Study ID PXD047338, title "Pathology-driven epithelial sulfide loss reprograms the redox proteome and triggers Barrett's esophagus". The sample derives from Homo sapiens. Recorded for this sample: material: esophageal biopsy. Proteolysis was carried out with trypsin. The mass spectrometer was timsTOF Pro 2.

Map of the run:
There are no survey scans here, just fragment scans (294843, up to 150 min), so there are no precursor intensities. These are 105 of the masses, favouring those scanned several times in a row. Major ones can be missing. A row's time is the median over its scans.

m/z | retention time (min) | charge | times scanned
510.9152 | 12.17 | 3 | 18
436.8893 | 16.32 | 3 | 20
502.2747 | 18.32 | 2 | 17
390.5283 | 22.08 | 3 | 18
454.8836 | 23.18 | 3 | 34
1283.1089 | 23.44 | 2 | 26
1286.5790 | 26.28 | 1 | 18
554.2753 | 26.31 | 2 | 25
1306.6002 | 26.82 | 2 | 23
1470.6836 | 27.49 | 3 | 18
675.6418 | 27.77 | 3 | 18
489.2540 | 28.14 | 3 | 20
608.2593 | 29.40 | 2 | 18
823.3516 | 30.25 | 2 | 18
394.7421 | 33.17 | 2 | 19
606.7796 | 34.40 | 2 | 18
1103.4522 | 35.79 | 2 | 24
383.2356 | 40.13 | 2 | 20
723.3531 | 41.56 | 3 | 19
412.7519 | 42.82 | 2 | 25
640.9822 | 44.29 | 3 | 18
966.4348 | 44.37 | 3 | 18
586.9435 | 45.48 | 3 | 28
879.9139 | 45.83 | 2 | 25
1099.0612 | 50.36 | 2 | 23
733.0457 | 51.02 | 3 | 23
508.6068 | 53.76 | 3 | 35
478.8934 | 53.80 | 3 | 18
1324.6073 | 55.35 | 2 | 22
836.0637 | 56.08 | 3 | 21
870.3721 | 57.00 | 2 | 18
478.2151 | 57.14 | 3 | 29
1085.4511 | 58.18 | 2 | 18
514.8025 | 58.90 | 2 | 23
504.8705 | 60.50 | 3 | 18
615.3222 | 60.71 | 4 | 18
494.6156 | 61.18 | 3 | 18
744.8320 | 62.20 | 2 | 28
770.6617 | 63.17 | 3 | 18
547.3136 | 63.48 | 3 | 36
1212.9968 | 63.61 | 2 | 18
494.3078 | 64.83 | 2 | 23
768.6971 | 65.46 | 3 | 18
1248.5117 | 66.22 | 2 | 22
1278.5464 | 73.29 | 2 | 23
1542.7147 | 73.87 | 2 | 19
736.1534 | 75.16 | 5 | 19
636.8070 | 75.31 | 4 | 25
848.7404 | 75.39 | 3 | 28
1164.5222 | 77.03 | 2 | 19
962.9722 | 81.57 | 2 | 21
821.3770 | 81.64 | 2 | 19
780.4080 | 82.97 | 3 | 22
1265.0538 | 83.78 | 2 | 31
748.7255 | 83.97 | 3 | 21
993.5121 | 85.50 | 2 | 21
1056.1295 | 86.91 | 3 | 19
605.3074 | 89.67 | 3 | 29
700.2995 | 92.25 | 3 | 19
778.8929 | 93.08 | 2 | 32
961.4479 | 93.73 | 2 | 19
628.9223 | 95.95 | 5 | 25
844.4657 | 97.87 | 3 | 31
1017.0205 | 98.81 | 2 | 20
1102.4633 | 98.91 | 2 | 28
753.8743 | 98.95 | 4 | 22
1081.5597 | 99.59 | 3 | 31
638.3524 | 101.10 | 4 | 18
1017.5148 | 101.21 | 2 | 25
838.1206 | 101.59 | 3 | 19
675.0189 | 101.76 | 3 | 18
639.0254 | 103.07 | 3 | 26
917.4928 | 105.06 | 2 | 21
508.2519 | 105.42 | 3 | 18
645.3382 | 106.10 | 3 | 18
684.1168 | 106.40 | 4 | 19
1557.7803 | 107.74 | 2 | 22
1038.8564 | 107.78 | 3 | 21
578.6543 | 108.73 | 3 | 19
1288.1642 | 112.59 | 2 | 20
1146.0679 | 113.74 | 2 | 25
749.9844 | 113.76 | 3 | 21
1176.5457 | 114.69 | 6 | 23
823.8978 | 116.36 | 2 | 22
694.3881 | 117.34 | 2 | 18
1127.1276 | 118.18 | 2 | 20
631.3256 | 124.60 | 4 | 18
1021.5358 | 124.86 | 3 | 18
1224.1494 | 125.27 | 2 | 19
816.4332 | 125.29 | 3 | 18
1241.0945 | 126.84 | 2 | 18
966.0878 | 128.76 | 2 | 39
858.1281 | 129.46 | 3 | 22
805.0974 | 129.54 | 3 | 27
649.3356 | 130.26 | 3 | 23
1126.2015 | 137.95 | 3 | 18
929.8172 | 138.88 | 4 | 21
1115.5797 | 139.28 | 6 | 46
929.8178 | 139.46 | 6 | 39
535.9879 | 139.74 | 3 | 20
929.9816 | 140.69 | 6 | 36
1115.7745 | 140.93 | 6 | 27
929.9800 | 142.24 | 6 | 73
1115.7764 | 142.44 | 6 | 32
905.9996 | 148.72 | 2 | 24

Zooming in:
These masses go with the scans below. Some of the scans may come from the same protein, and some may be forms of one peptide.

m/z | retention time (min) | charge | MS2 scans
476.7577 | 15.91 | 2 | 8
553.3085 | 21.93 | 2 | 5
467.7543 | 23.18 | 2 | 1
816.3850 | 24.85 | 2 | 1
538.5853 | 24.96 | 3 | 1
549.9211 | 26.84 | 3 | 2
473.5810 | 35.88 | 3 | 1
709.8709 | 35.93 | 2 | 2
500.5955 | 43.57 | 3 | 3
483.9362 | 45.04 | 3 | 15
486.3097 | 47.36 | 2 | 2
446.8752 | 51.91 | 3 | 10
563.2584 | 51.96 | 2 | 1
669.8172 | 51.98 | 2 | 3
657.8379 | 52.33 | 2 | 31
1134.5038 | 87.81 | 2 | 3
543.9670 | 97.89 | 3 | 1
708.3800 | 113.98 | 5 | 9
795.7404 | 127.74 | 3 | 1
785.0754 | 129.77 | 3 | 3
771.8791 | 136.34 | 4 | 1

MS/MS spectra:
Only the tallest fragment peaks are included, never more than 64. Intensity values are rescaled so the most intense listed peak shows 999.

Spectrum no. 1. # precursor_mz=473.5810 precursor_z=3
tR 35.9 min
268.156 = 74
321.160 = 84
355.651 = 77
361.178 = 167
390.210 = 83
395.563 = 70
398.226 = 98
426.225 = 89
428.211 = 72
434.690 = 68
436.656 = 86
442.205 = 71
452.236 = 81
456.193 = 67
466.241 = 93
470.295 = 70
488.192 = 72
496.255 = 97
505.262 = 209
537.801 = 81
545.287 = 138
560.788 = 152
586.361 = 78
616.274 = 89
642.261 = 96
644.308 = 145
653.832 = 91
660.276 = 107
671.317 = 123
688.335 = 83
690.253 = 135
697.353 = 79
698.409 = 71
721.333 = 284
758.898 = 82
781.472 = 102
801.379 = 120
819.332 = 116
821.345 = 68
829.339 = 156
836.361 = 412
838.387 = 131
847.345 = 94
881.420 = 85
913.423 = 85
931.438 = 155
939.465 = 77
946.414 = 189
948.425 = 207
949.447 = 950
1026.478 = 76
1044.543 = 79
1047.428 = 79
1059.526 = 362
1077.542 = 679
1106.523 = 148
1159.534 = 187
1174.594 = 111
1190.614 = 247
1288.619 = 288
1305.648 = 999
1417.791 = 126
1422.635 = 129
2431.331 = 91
Best candidate: LDIKLDSEDKDK [99%]
Annotated peaks: 361.18 y6(2+), 470.30 b4, 505.26 y4, 698.41 b6, 721.33 y6, 819.33 y7-17, 836.36 y7, 931.44 y8-18, 949.45 y8, 1059.53 y9-18, 1077.54 y9, 1190.61 y10, 1288.62 y11-17, 1305.65 y11

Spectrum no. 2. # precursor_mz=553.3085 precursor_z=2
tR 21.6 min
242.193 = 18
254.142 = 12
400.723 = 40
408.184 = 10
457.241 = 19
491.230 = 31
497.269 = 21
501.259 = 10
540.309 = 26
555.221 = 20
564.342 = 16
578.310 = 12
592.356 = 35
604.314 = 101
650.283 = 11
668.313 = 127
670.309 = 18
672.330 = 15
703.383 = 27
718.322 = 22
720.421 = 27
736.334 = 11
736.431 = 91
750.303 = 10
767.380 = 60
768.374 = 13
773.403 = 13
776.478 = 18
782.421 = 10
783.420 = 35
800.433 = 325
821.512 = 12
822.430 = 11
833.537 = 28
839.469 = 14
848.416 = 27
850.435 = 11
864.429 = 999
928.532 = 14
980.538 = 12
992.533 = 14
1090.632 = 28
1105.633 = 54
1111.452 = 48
Best candidate: IKPVLM[+15.9949]M[+15.9949]NK [99%]
Annotated peaks: 408.18 y3, 491.23 y4-64, 555.22 y4, 604.31 y5-64, 668.31 y5, 703.38 y6-64, 718.32 int. PVLM[+15.9949]M[+15.9949]N, 767.38 y6, 800.43 y7-64, 864.43 y7, 928.53 y8-64, 992.53 y8

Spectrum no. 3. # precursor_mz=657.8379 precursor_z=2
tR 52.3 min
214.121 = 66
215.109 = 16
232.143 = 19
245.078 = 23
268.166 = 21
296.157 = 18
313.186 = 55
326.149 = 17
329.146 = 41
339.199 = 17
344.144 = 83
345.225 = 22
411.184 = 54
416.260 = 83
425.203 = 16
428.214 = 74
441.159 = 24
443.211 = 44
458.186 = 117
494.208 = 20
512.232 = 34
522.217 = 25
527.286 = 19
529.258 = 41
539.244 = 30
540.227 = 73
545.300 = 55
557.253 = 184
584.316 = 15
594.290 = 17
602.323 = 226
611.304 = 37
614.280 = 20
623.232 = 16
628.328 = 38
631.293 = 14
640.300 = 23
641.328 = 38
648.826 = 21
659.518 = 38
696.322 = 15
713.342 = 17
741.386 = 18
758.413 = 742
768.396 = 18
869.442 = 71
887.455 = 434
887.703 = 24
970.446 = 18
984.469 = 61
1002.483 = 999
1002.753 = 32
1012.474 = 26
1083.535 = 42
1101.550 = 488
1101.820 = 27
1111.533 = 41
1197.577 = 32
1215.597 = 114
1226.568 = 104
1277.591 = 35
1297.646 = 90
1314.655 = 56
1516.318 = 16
Best candidate: VNVDEVGGEALGR [98%]
Annotated peaks: 214.12 b2, 232.14 y2, 245.08 int. DE, 296.16 b3-17, 313.19 b3, 329.15 int. NVD, 344.14 int. VDE, 345.23 y3, 411.18 b4-17, 416.26 y4, 428.21 b4, 443.21 int. VDEV, 458.19 int. NVDE, 527.29 y5-18, 529.26 a5, 539.24 b5-18, 540.23 b5-17, 545.30 y5, 557.25 b5, 584.32 y6-18, 602.32 y6, 641.33 y7-18, 648.83 parent-18(2+), 696.32 b7-17, 713.34 b7, 741.39 y8-17, 758.41 y8, 869.44 y9-18, 887.46 y9, 970.45 b10, 984.47 y10-18, 1002.48 y10, 1083.54 b11, 1101.55 y11, 1197.58 y12-18, 1215.60 y12, 1314.66 parent

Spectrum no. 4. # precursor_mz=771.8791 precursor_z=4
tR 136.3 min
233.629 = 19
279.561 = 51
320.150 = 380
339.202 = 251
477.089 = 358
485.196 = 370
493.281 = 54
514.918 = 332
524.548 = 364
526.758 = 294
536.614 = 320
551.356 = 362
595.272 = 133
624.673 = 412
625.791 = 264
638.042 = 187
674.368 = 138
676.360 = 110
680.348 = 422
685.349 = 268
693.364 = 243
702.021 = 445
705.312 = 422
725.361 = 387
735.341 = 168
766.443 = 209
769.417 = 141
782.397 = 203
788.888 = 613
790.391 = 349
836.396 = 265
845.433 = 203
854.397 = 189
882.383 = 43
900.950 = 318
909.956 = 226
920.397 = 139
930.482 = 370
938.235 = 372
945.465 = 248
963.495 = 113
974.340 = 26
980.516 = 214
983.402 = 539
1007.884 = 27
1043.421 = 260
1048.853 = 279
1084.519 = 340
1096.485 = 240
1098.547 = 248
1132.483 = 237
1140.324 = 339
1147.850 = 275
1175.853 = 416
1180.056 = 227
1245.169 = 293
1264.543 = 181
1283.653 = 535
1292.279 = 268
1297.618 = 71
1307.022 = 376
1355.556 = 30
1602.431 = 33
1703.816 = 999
Best candidate: DVQNTFYDIVAELGAM[+15.9949]EHAQAVDYIKK [90%]
Annotated peaks: 551.36 y4, 705.31 b6, 788.89 y14(2+), 845.43 y15(2+), 900.95 y16-18(2+), 909.96 y16(2+), 945.47 y17(2+), 983.40 b8, 1096.49 b9, 1283.65 y11-18

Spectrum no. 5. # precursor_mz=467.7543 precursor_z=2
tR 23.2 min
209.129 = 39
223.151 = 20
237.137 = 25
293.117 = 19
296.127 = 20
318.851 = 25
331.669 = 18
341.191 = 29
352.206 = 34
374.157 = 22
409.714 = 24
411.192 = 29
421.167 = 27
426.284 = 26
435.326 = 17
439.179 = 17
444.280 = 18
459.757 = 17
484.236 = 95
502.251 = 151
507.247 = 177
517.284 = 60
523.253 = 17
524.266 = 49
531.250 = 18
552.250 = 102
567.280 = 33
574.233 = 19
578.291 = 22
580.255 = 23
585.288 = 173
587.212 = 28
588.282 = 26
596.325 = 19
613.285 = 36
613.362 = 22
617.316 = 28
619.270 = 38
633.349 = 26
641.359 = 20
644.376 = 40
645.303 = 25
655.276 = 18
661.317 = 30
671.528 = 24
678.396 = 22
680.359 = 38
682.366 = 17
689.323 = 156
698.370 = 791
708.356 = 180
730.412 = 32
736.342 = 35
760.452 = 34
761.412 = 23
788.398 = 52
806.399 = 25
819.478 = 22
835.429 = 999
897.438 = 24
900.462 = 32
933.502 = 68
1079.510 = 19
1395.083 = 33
Best candidate: VHLT[-18.0106]PEEK [85%]
Annotated peaks: 237.14 b2, 439.18 int. T[-18.0106]PEE, 484.24 y4-18, 502.25 y4, 567.28 y5-18, 585.29 y5, 680.36 y6-18, 698.37 y6, 788.40 b7, 835.43 y7

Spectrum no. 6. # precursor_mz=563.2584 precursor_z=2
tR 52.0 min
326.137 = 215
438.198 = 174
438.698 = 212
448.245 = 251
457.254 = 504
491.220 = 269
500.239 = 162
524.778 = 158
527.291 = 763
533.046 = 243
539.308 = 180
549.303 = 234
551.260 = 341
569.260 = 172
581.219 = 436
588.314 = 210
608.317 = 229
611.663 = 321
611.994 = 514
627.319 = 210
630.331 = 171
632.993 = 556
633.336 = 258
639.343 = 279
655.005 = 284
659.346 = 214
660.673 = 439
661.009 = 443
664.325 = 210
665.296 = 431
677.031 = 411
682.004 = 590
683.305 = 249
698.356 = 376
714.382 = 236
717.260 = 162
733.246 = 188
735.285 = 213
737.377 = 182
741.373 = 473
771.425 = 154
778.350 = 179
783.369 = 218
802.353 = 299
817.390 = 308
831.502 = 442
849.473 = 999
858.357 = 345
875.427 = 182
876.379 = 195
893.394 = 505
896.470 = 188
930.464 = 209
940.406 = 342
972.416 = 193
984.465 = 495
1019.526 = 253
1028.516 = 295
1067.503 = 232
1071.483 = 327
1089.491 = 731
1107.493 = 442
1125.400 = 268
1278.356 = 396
Best candidate: VDEVGGEALGR with an aluminium ion in place of three protons (+23.958 Da); the site is not settled [40%]
Annotated peaks: 326.14 b3-18, 500.24 b5, 551.26 y5-18, 569.26 y5, 665.30 y7-18, 683.31 y7, 876.38 b9-18, 893.39 y9-18

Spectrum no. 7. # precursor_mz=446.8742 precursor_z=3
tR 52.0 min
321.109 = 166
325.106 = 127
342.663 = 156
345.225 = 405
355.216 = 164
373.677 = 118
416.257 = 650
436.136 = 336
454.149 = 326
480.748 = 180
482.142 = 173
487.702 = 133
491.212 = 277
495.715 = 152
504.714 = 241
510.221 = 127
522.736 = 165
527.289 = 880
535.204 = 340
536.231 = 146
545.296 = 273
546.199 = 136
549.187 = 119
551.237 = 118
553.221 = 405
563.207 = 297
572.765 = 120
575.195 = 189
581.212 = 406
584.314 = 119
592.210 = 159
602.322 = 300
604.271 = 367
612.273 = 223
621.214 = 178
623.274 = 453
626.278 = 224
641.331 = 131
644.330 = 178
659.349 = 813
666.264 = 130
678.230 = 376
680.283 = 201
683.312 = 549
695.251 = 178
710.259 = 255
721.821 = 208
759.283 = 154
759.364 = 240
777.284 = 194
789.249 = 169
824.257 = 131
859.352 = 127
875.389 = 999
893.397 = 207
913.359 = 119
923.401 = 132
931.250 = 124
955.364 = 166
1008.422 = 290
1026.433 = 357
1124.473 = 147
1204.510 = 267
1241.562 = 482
Relative to scan 3, the neutral mass is about 23.94 Da heavier. Recurring here: scan 3's y3, y4, y5 and y6. Moved by the same mass: scan 3's y10 to 1026.43.
Best candidate: VNVDEVGGEALGR plus an aluminium ion in place of three protons (+23.958 Da), site not determined [90%]
Annotated peaks: 345.23 y3, 416.26 y4, 482.14 int. NVDE[+23.9581], 504.71 y10-18(2+), 527.29 y5-18, 545.30 y5, 553.22 a5, 563.21 b5-18, 581.21 b5, 584.31 y6-18, 602.32 y6, 641.33 y7-18, 659.35 y7, 680.28 b6, 777.28 b8-17, 893.40 y9-18, 1008.42 y10-18, 1026.43 y10

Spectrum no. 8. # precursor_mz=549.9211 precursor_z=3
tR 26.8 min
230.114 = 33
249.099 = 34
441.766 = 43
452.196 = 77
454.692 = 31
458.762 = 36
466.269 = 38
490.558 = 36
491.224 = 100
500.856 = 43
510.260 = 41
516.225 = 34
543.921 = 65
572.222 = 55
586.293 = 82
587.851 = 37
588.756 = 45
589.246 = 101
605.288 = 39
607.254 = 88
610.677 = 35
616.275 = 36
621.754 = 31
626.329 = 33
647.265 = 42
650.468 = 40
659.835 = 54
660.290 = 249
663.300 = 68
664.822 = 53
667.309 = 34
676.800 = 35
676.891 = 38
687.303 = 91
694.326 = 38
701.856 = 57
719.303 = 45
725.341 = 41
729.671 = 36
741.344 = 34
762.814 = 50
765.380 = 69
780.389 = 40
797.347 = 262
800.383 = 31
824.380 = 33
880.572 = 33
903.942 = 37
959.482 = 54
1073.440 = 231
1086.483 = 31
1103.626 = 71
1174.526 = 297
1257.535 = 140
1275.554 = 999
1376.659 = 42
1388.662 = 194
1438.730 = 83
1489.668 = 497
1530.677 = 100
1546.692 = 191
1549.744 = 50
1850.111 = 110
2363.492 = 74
Best candidate: TGTITTFEHAHNM[+31.9898]R [85%]
Annotated peaks: 452.20 y3, 454.69 y7-18(2+), 543.92 parent-18(3+), 572.22 y4-17, 589.25 y4, 660.29 y5, 797.35 y6, 824.38 parent(2+), 1073.44 y8, 1174.53 y9, 1257.54 y10-18, 1275.55 y10, 1388.66 y11, 1489.67 y12, 1546.69 y13

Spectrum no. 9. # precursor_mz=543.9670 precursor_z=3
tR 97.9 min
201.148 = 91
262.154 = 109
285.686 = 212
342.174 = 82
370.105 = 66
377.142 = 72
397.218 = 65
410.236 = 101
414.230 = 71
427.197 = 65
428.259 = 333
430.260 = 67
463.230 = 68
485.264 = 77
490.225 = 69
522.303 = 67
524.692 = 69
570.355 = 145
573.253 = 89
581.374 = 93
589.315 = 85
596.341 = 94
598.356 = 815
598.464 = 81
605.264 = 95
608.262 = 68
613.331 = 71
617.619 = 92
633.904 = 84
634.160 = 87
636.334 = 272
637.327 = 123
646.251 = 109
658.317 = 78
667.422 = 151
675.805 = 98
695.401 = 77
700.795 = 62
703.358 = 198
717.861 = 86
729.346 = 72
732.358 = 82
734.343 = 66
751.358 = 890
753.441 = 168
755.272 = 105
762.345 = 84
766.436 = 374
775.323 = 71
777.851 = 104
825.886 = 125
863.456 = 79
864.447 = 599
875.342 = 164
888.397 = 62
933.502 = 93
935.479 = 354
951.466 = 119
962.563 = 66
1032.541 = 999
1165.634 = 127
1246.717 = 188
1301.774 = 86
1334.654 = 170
Best candidate: GLKEGIPALDNFLDK [90%]
Annotated peaks: 377.14 int. DNF, 410.24 b4-18, 485.26 b5, 490.23 int. LDNF, 570.36 a6, 598.36 b6, 636.33 y5, 658.32 int. PALDNF, 695.40 b7, 734.34 y6-17, 751.36 y6, 766.44 b8, 864.45 y7, 935.48 y8, 1032.54 y9

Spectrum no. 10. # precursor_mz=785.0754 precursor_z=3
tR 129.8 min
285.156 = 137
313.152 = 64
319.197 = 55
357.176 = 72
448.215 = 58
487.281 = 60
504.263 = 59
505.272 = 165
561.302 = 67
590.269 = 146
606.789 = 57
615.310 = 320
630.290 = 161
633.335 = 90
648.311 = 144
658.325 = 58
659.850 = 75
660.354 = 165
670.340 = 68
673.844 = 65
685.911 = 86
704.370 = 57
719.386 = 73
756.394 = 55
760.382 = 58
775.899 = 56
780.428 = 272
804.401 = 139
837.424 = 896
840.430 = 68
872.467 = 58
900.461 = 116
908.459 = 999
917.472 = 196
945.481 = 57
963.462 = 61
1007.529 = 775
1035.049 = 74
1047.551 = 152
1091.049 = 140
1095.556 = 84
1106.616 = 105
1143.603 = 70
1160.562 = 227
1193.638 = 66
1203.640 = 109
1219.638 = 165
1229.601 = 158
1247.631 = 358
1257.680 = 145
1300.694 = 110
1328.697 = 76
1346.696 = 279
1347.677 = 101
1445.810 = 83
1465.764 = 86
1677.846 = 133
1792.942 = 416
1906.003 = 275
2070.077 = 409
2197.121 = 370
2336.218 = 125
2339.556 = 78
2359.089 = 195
Best candidate: GVQYLNEIKDSVVAGFQWATK [99%]
Annotated peaks: 285.16 b3, 319.20 y3, 357.18 int. LNE, 448.22 b4, 504.26 y9(2+), 505.27 y4, 561.30 b5, 615.31 b11-18(2+), 633.34 y5, 658.33 b6-17, 673.84 b12(2+), 804.40 b7, 837.42 y7, 908.46 y8, 917.47 b8, 1007.53 y9, 1035.05 y18(2+), 1095.56 b20-17(2+), 1106.62 y10, 1193.64 y11, 1219.64 a11, 1229.60 b11-18, 1247.63 b11, 1328.70 b12-18, 1346.70 b12, 1792.94 y16, 1906.00 y17, 2197.12 y19

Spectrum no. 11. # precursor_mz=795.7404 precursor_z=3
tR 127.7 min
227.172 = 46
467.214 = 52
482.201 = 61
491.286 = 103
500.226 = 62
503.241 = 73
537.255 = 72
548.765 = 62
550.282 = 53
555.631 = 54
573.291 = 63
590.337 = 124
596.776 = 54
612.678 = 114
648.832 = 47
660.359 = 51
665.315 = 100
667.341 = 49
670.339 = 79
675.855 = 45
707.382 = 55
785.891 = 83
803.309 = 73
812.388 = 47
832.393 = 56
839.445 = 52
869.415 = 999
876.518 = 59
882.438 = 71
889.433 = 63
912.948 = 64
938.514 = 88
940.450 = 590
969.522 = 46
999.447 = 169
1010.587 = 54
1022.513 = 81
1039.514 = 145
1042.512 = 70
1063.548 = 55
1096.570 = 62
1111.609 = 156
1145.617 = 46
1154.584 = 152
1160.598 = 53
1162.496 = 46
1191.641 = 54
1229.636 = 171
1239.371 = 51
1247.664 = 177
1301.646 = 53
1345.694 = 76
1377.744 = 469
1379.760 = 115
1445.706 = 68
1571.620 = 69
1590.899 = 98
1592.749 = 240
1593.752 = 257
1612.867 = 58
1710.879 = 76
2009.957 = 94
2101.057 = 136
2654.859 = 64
Best candidate: GVQYLNEIKDSVVAGFQW[+31.9898]ATK [40%]
Annotated peaks: 665.32 y5, 812.39 y6, 869.42 y7, 912.95 y16(2+), 940.45 y8, 1022.51 y9-17, 1039.51 y9, 1042.51 y18-17(2+), 1160.60 b10, 1229.64 b11-18, 1710.88 y15, 2101.06 y18

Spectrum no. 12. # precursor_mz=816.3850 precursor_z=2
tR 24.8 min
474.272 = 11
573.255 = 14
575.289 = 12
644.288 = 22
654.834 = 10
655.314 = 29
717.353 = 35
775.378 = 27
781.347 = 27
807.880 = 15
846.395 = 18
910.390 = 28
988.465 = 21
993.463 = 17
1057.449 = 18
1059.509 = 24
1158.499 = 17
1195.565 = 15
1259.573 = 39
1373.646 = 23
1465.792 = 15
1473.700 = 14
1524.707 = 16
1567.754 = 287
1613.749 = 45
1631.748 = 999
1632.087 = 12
Compared with scan 8, this peptide measures about 15.99 Da lighter. Moved by the same mass: scan 8's y4 to 573.26, y6 to 781.35, y8 to 1057.45, y10 to 1259.57, y12 to 1473.70.
Best candidate: TGTITTFEHAHNM[+15.9949]R [90%]
Annotated peaks: 573.26 y4, 575.29 b6, 644.29 y5, 717.35 y6-64, 781.35 y6, 807.88 parent-17(2+), 846.40 y7-64, 910.39 y7, 988.47 b9, 993.46 y8-64, 1057.45 y8, 1059.51 b10, 1158.50 y9, 1259.57 y10, 1473.70 y12, 1631.75 parent

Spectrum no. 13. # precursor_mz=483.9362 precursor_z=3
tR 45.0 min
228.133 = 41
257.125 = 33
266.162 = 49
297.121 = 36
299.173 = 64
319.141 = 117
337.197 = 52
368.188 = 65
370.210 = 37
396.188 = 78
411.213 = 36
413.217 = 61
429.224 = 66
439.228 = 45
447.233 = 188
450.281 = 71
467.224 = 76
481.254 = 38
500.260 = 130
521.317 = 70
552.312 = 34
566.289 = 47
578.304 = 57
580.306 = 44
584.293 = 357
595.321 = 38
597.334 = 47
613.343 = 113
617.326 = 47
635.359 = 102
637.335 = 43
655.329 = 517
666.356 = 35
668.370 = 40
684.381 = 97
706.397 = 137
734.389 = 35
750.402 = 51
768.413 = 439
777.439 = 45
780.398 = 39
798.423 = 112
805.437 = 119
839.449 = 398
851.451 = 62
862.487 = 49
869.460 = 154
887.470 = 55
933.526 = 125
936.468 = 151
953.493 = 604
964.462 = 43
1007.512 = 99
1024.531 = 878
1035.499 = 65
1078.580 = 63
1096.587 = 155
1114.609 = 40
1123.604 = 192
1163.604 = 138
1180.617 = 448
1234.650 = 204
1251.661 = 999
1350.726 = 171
Best candidate: VVAGVANALAHKYH [99%]
Annotated peaks: 228.13 int. VAG, 257.13 int. ANA, 266.16 int. HK, 299.17 int. NAL, 319.14 y2, 337.20 int. AHK, 370.21 int. ANAL, 429.22 y3-18, 447.23 y3, 450.28 int. LAHK, 500.26 int. AHKY, 584.29 y4, 655.33 y5, 768.41 y6, 839.45 y7, 936.47 y8-17, 953.49 y8, 1007.51 y9-17, 1024.53 y9, 1123.60 y10, 1163.60 y11-17, 1180.62 y11, 1251.66 y12, 1350.73 y13

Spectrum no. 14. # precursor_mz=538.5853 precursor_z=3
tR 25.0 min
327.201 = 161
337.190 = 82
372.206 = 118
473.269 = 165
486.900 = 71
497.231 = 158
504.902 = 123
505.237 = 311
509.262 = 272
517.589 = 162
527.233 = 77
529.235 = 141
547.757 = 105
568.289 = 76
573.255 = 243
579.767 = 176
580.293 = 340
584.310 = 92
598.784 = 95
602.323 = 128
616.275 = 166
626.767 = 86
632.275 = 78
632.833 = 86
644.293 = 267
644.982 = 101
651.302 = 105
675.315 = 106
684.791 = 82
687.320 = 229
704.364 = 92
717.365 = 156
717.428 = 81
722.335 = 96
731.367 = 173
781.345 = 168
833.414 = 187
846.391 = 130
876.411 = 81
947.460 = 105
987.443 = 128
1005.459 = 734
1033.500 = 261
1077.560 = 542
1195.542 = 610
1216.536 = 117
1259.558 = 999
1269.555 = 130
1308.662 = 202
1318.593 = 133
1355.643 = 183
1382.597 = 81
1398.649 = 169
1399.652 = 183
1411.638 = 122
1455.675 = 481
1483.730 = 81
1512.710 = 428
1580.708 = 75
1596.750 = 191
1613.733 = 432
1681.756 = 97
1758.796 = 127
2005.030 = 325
Best candidate: T[-18.0106]GTITTFEHAHNM[+15.9949]R [45%]; else TGT[-18.0106]ITTFEHAHNM[+15.9949]R [40%]
The doubt is over which residue is modified.
Annotated peaks (best match): 337.19 b4-18, 529.24 y8(2+), 547.76 y9-64(2+), 573.26 y4, 579.77 y9(2+), 580.29 y5-64, 644.29 y5, 704.36 b7, 781.35 y6, 833.41 b8, 846.39 y7-64, 1259.56 y10, 1455.68 y12-18, 1512.71 y13-18

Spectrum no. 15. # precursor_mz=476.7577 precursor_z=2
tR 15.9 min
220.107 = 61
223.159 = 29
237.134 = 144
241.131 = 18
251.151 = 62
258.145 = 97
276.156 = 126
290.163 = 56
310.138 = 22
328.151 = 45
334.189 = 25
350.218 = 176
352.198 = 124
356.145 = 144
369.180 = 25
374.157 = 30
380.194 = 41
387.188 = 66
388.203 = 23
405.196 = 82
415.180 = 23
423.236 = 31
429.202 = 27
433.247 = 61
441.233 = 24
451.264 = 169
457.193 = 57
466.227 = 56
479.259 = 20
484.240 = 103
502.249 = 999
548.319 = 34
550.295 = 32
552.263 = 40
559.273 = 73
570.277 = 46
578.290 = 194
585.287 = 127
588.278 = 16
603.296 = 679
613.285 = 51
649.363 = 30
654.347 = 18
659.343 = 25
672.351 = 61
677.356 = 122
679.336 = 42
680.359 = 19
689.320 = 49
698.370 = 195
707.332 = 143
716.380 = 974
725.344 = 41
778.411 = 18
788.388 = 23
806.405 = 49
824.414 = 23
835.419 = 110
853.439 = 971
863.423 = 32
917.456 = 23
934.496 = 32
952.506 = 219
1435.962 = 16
Against scan 5, this peptide measures about 18.01 Da heavier. Shared peaks include scan 5's b2 and y4. Moved by the same mass: that scan's b7 to 806.41, y5 to 603.30, y6 to 716.38, y7 to 853.44.
Best candidate: VHLTPEEK [99%]
Annotated peaks: 237.13 b2, 251.15 int. HL, 258.15 y2-18, 276.16 y2, 310.14 int. TPE-18, 328.15 int. TPE, 334.19 int. HLT-18, 350.22 b3, 352.20 int. HLT, 356.15 int. PEE, 387.19 y3-18, 405.20 y3, 441.23 int. LTPE, 451.26 b4, 457.19 int. TPEE, 484.24 y4-18, 502.25 y4, 548.32 b5, 585.29 y5-18, 603.30 y5, 649.36 a6, 659.34 b6-18, 677.36 b6, 698.37 y6-18, 716.38 y6, 778.41 a7, 788.39 b7-18, 806.41 b7, 853.44 y7, 952.51 parent

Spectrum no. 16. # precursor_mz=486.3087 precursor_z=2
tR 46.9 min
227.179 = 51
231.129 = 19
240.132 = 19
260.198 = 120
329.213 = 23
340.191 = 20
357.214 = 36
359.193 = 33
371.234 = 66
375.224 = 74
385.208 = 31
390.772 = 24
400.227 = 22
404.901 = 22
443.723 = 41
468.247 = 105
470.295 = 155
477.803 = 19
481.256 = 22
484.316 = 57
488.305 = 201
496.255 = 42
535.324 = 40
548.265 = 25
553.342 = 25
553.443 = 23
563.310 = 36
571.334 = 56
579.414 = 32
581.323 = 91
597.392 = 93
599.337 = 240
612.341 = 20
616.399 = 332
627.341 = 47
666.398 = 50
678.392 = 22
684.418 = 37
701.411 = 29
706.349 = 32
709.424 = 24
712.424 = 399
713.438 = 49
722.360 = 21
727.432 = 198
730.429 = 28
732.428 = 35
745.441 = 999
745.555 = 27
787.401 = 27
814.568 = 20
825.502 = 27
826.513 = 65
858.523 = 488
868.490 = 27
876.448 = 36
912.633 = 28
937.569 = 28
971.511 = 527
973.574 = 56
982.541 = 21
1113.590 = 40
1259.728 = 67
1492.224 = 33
Best candidate: LIEKLDIK [99%]
Annotated peaks: 260.20 y2, 357.21 y3-18, 375.22 y3, 470.30 y4-18, 484.32 b4, 488.31 y4, 597.39 b5, 616.40 y5, 712.42 b6, 727.43 y6-18, 745.44 y6, 825.50 b7, 858.52 y7

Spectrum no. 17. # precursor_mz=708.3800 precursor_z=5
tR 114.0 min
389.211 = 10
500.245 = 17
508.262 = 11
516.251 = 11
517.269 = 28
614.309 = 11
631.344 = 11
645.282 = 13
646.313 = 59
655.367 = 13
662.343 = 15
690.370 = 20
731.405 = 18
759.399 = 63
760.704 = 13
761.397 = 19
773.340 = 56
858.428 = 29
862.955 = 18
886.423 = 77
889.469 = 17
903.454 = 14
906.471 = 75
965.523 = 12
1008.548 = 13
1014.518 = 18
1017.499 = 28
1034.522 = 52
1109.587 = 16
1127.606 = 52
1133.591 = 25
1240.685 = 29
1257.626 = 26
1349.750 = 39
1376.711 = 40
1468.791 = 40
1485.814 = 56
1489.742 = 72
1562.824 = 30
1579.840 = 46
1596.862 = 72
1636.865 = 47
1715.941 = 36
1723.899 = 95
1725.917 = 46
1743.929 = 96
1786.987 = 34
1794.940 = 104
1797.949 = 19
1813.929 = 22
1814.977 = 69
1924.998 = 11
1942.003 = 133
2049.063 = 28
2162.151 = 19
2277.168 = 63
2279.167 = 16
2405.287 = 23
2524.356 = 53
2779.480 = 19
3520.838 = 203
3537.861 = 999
Best candidate: VM[+15.9949]VAPISGSVTTGTKMVLTTK[+43.0058]VGSPATVTFQQNK [15%]; else VM[+15.9949]VAPISGSVTTGTK[+43.0058]MVLTTKVGSPATVTFQQNK [10%]
The doubt is over which residue is modified.
Annotated peaks (best match): 389.21 y3, 500.25 y4-17, 517.27 y4, 858.43 b9, 965.52 y8, 1133.59 y10, 1240.69 y23(2+), 1376.71 y13, 1596.86 y31(2+), 2162.15 b21, 2405.29 b24, 3537.86 parent

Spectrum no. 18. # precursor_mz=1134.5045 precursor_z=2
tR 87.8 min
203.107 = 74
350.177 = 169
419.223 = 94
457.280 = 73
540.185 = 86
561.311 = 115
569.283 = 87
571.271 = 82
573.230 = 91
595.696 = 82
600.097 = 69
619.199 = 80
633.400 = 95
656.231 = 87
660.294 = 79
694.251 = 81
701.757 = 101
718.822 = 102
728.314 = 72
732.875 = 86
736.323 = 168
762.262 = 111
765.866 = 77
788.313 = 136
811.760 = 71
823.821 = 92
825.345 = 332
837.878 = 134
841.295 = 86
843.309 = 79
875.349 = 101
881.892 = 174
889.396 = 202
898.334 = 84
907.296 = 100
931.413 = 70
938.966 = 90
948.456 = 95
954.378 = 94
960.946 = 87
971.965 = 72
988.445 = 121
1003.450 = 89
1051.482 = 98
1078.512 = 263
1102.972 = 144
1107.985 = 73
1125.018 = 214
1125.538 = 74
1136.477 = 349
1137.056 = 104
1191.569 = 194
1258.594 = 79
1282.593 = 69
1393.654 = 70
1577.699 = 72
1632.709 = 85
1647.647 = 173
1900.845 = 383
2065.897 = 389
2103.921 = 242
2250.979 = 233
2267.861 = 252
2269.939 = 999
Best candidate: QNEM[+15.9949]NELISDSGQNAITGFPS [90%]
Annotated peaks: 350.18 y3, 762.26 b6, 875.35 b7, 988.45 b8, 1078.51 y11, 1393.65 y14, 1900.85 b18-18, 2065.90 b19

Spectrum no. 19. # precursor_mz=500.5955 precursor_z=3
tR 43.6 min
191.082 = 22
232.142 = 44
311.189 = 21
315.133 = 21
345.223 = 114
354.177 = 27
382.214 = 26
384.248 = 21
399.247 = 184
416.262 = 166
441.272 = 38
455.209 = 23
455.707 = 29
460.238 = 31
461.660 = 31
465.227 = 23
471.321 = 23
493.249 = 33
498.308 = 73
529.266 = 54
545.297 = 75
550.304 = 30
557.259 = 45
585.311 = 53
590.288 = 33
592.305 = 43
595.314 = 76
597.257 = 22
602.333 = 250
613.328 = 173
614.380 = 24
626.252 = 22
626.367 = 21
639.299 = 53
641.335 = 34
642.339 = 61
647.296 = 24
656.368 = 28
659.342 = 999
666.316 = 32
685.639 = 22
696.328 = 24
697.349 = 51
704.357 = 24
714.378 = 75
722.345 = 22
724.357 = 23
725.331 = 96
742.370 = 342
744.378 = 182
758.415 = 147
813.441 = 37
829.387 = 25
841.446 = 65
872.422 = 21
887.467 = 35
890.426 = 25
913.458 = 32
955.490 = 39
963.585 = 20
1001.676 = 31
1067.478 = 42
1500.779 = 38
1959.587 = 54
Compared with scan 3, the neutral mass is about 185.10 Da heavier. Recurring here: scan 3's y2, y3, y4, y5, y6, y8 and y9. Shifted by that mass: that scan's b4 to 613.33 (b6 here), b5 to 742.37 (b7 here).
Best candidate: GKVNVDEVGGEALGR [99%]
Annotated peaks: 232.14 y2, 315.13 int. GGEA, 345.22 y3, 382.21 b4-17, 416.26 y4, 498.31 b5, 545.30 y5, 595.31 b6-18, 602.33 y6, 613.33 b6, 641.34 y7-18, 659.34 y7, 714.38 a7, 724.36 b7-18, 742.37 b7, 758.42 y8, 841.45 b8, 887.47 y9, 955.49 b10

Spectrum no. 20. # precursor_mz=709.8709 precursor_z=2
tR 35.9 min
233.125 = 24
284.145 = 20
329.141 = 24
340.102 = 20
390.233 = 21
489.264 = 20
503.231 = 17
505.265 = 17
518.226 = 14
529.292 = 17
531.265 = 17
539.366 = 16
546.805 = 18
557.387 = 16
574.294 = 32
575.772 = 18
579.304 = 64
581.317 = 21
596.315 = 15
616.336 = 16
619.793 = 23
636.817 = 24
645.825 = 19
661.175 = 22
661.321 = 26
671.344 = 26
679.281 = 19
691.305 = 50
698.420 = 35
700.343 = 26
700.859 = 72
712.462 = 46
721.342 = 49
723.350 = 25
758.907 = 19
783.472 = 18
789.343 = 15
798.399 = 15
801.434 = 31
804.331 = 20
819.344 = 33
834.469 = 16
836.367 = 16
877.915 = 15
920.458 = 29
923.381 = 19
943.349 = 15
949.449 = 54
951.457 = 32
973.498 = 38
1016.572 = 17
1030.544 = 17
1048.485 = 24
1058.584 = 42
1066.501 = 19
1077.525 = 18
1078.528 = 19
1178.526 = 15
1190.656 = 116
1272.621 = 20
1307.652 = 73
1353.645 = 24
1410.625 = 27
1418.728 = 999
Same neutral mass as scan 1, at another charge and at about the same time. The peaks in common include that scan's b6, y4, y6, y7, y8 and y9.
Best candidate: LDIKLDSEDKDK [99%]
Annotated peaks: 390.23 y3, 505.27 y4, 579.30 b10(2+), 636.82 b11(2+), 698.42 b6, 700.86 parent-18(2+), 721.34 y6, 819.34 y7-17, 836.37 y7, 949.45 y8, 1077.53 y9, 1078.53 y9 iso1, 1272.62 b11, 1418.73 parent

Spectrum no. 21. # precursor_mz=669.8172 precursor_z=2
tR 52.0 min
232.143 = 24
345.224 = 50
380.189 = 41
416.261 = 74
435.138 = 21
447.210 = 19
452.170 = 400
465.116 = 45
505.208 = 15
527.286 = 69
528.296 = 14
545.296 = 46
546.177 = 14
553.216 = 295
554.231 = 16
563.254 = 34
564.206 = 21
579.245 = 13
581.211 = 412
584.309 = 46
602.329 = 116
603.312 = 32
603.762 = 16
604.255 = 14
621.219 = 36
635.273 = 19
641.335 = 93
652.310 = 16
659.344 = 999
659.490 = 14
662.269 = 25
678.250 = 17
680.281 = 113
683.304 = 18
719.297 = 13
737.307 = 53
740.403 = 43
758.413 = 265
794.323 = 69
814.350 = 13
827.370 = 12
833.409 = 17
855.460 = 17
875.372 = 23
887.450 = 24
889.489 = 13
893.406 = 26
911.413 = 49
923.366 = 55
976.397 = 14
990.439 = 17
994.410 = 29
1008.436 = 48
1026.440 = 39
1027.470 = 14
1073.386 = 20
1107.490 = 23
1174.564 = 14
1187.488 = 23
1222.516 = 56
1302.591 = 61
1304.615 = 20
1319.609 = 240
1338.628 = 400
Same neutral mass as scan 7, at another charge and at about the same time. A modification may sit on another residue here, which would move the fragments between the two sites. Shared peaks include scan 7's b5, b6, y3, y4, y5, y6, y7 and y10.
Best candidate: VNVDEVGGEALGR plus an aluminium ion in place of three protons (+23.958 Da), site not determined [90%]
Annotated peaks: 232.14 y2, 345.22 y3, 416.26 y4, 435.14 b4-17, 452.17 b4, 505.21 y10-17(2+), 527.29 y5-18, 545.30 y5, 553.22 a5, 563.25 y11(2+), 581.21 b5, 584.31 y6-18, 602.33 y6, 641.34 y7-18, 659.34 y7, 662.27 b6-18, 680.28 b6, 719.30 b7-18, 737.31 b7, 740.40 y8-18, 758.41 y8, 794.32 b8, 887.45 y9, 923.37 b9, 976.40 b10-18, 994.41 b10, 1008.44 y10-18, 1026.44 y10, 1107.49 b11, 1222.52 y12-17

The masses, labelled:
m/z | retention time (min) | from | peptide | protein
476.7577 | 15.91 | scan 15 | VHLTPEEK | HBB (or a close relative)
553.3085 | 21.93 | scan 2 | IKPVLM[+15.9949]M[+15.9949]NK | EEF2
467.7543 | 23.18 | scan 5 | VHLT[-18.0106]PEEK | HBB (or a close relative)
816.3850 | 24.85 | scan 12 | TGTITTFEHAHNM[+15.9949]R | EEF2
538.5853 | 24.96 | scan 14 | T[-18.0106]GTITTFEHAHNM[+15.9949]R (site uncertain) | EEF2
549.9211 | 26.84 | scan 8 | TGTITTFEHAHNM[+31.9898]R | EEF2
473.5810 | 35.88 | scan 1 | LDIKLDSEDKDK | EEF2
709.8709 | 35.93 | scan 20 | LDIKLDSEDKDK | EEF2
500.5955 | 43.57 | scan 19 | GKVNVDEVGGEALGR | HBB (or a close relative)
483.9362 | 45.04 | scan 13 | VVAGVANALAHKYH | HBB (or a close relative)
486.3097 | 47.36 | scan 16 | LIEKLDIK | EEF2
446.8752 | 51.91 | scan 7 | VNVDEVGGEALGR + an aluminium ion in place of three protons (+23.958 Da) (site open) | HBB (or a close relative)
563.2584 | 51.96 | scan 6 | VDEVGGEALGR with an aluminium ion in place of three protons (+23.958 Da) (unlocalised) (only a guess) | HBB (or a close relative), if the peptide is right
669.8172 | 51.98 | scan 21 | VNVDEVGGEALGR with an aluminium ion in place of three protons (+23.958 Da); the site is not settled | HBB (or a close relative)
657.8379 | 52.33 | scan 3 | VNVDEVGGEALGR | HBB (or a close relative)
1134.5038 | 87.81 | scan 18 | QNEM[+15.9949]NELISDSGQNAITGFPS | GJB6
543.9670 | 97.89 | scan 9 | GLKEGIPALDNFLDK | EEF2
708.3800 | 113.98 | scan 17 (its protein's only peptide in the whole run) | VM[+15.9949]VAPISGSVTTGTKMVLTTK[+43.0058]VGSPATVTFQQNK (only a guess) | BPTF, if the peptide is right (rests on one peptide)
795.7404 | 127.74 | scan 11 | GVQYLNEIKDSVVAGFQW[+31.9898]ATK (only a guess) | EEF2, if the peptide is right
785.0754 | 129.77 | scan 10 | GVQYLNEIKDSVVAGFQWATK | EEF2
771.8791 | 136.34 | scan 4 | DVQNTFYDIVAELGAM[+15.9949]EHAQAVDYIKK | POR

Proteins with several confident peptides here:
- Scans 1, 2, 8, 9, 10, 12, 14, 16 and 20: 6 peptides of Elongation factor 2 (EEF2, P13639). These scans cover residues 151-159, 315-330, 482-495, 668-688 and 843-857 of its 858 residues. Scan 11 may belong here too.
- Scans 3, 5, 7, 13, 15, 19 and 21: 4 peptides of Hemoglobin subunit beta (HBB, P68871). These scans cover residues 2-9, 17-31 and 134-147 of its 147 residues. 2 of the peptides could also come from a close relative. Scan 6 may belong here too.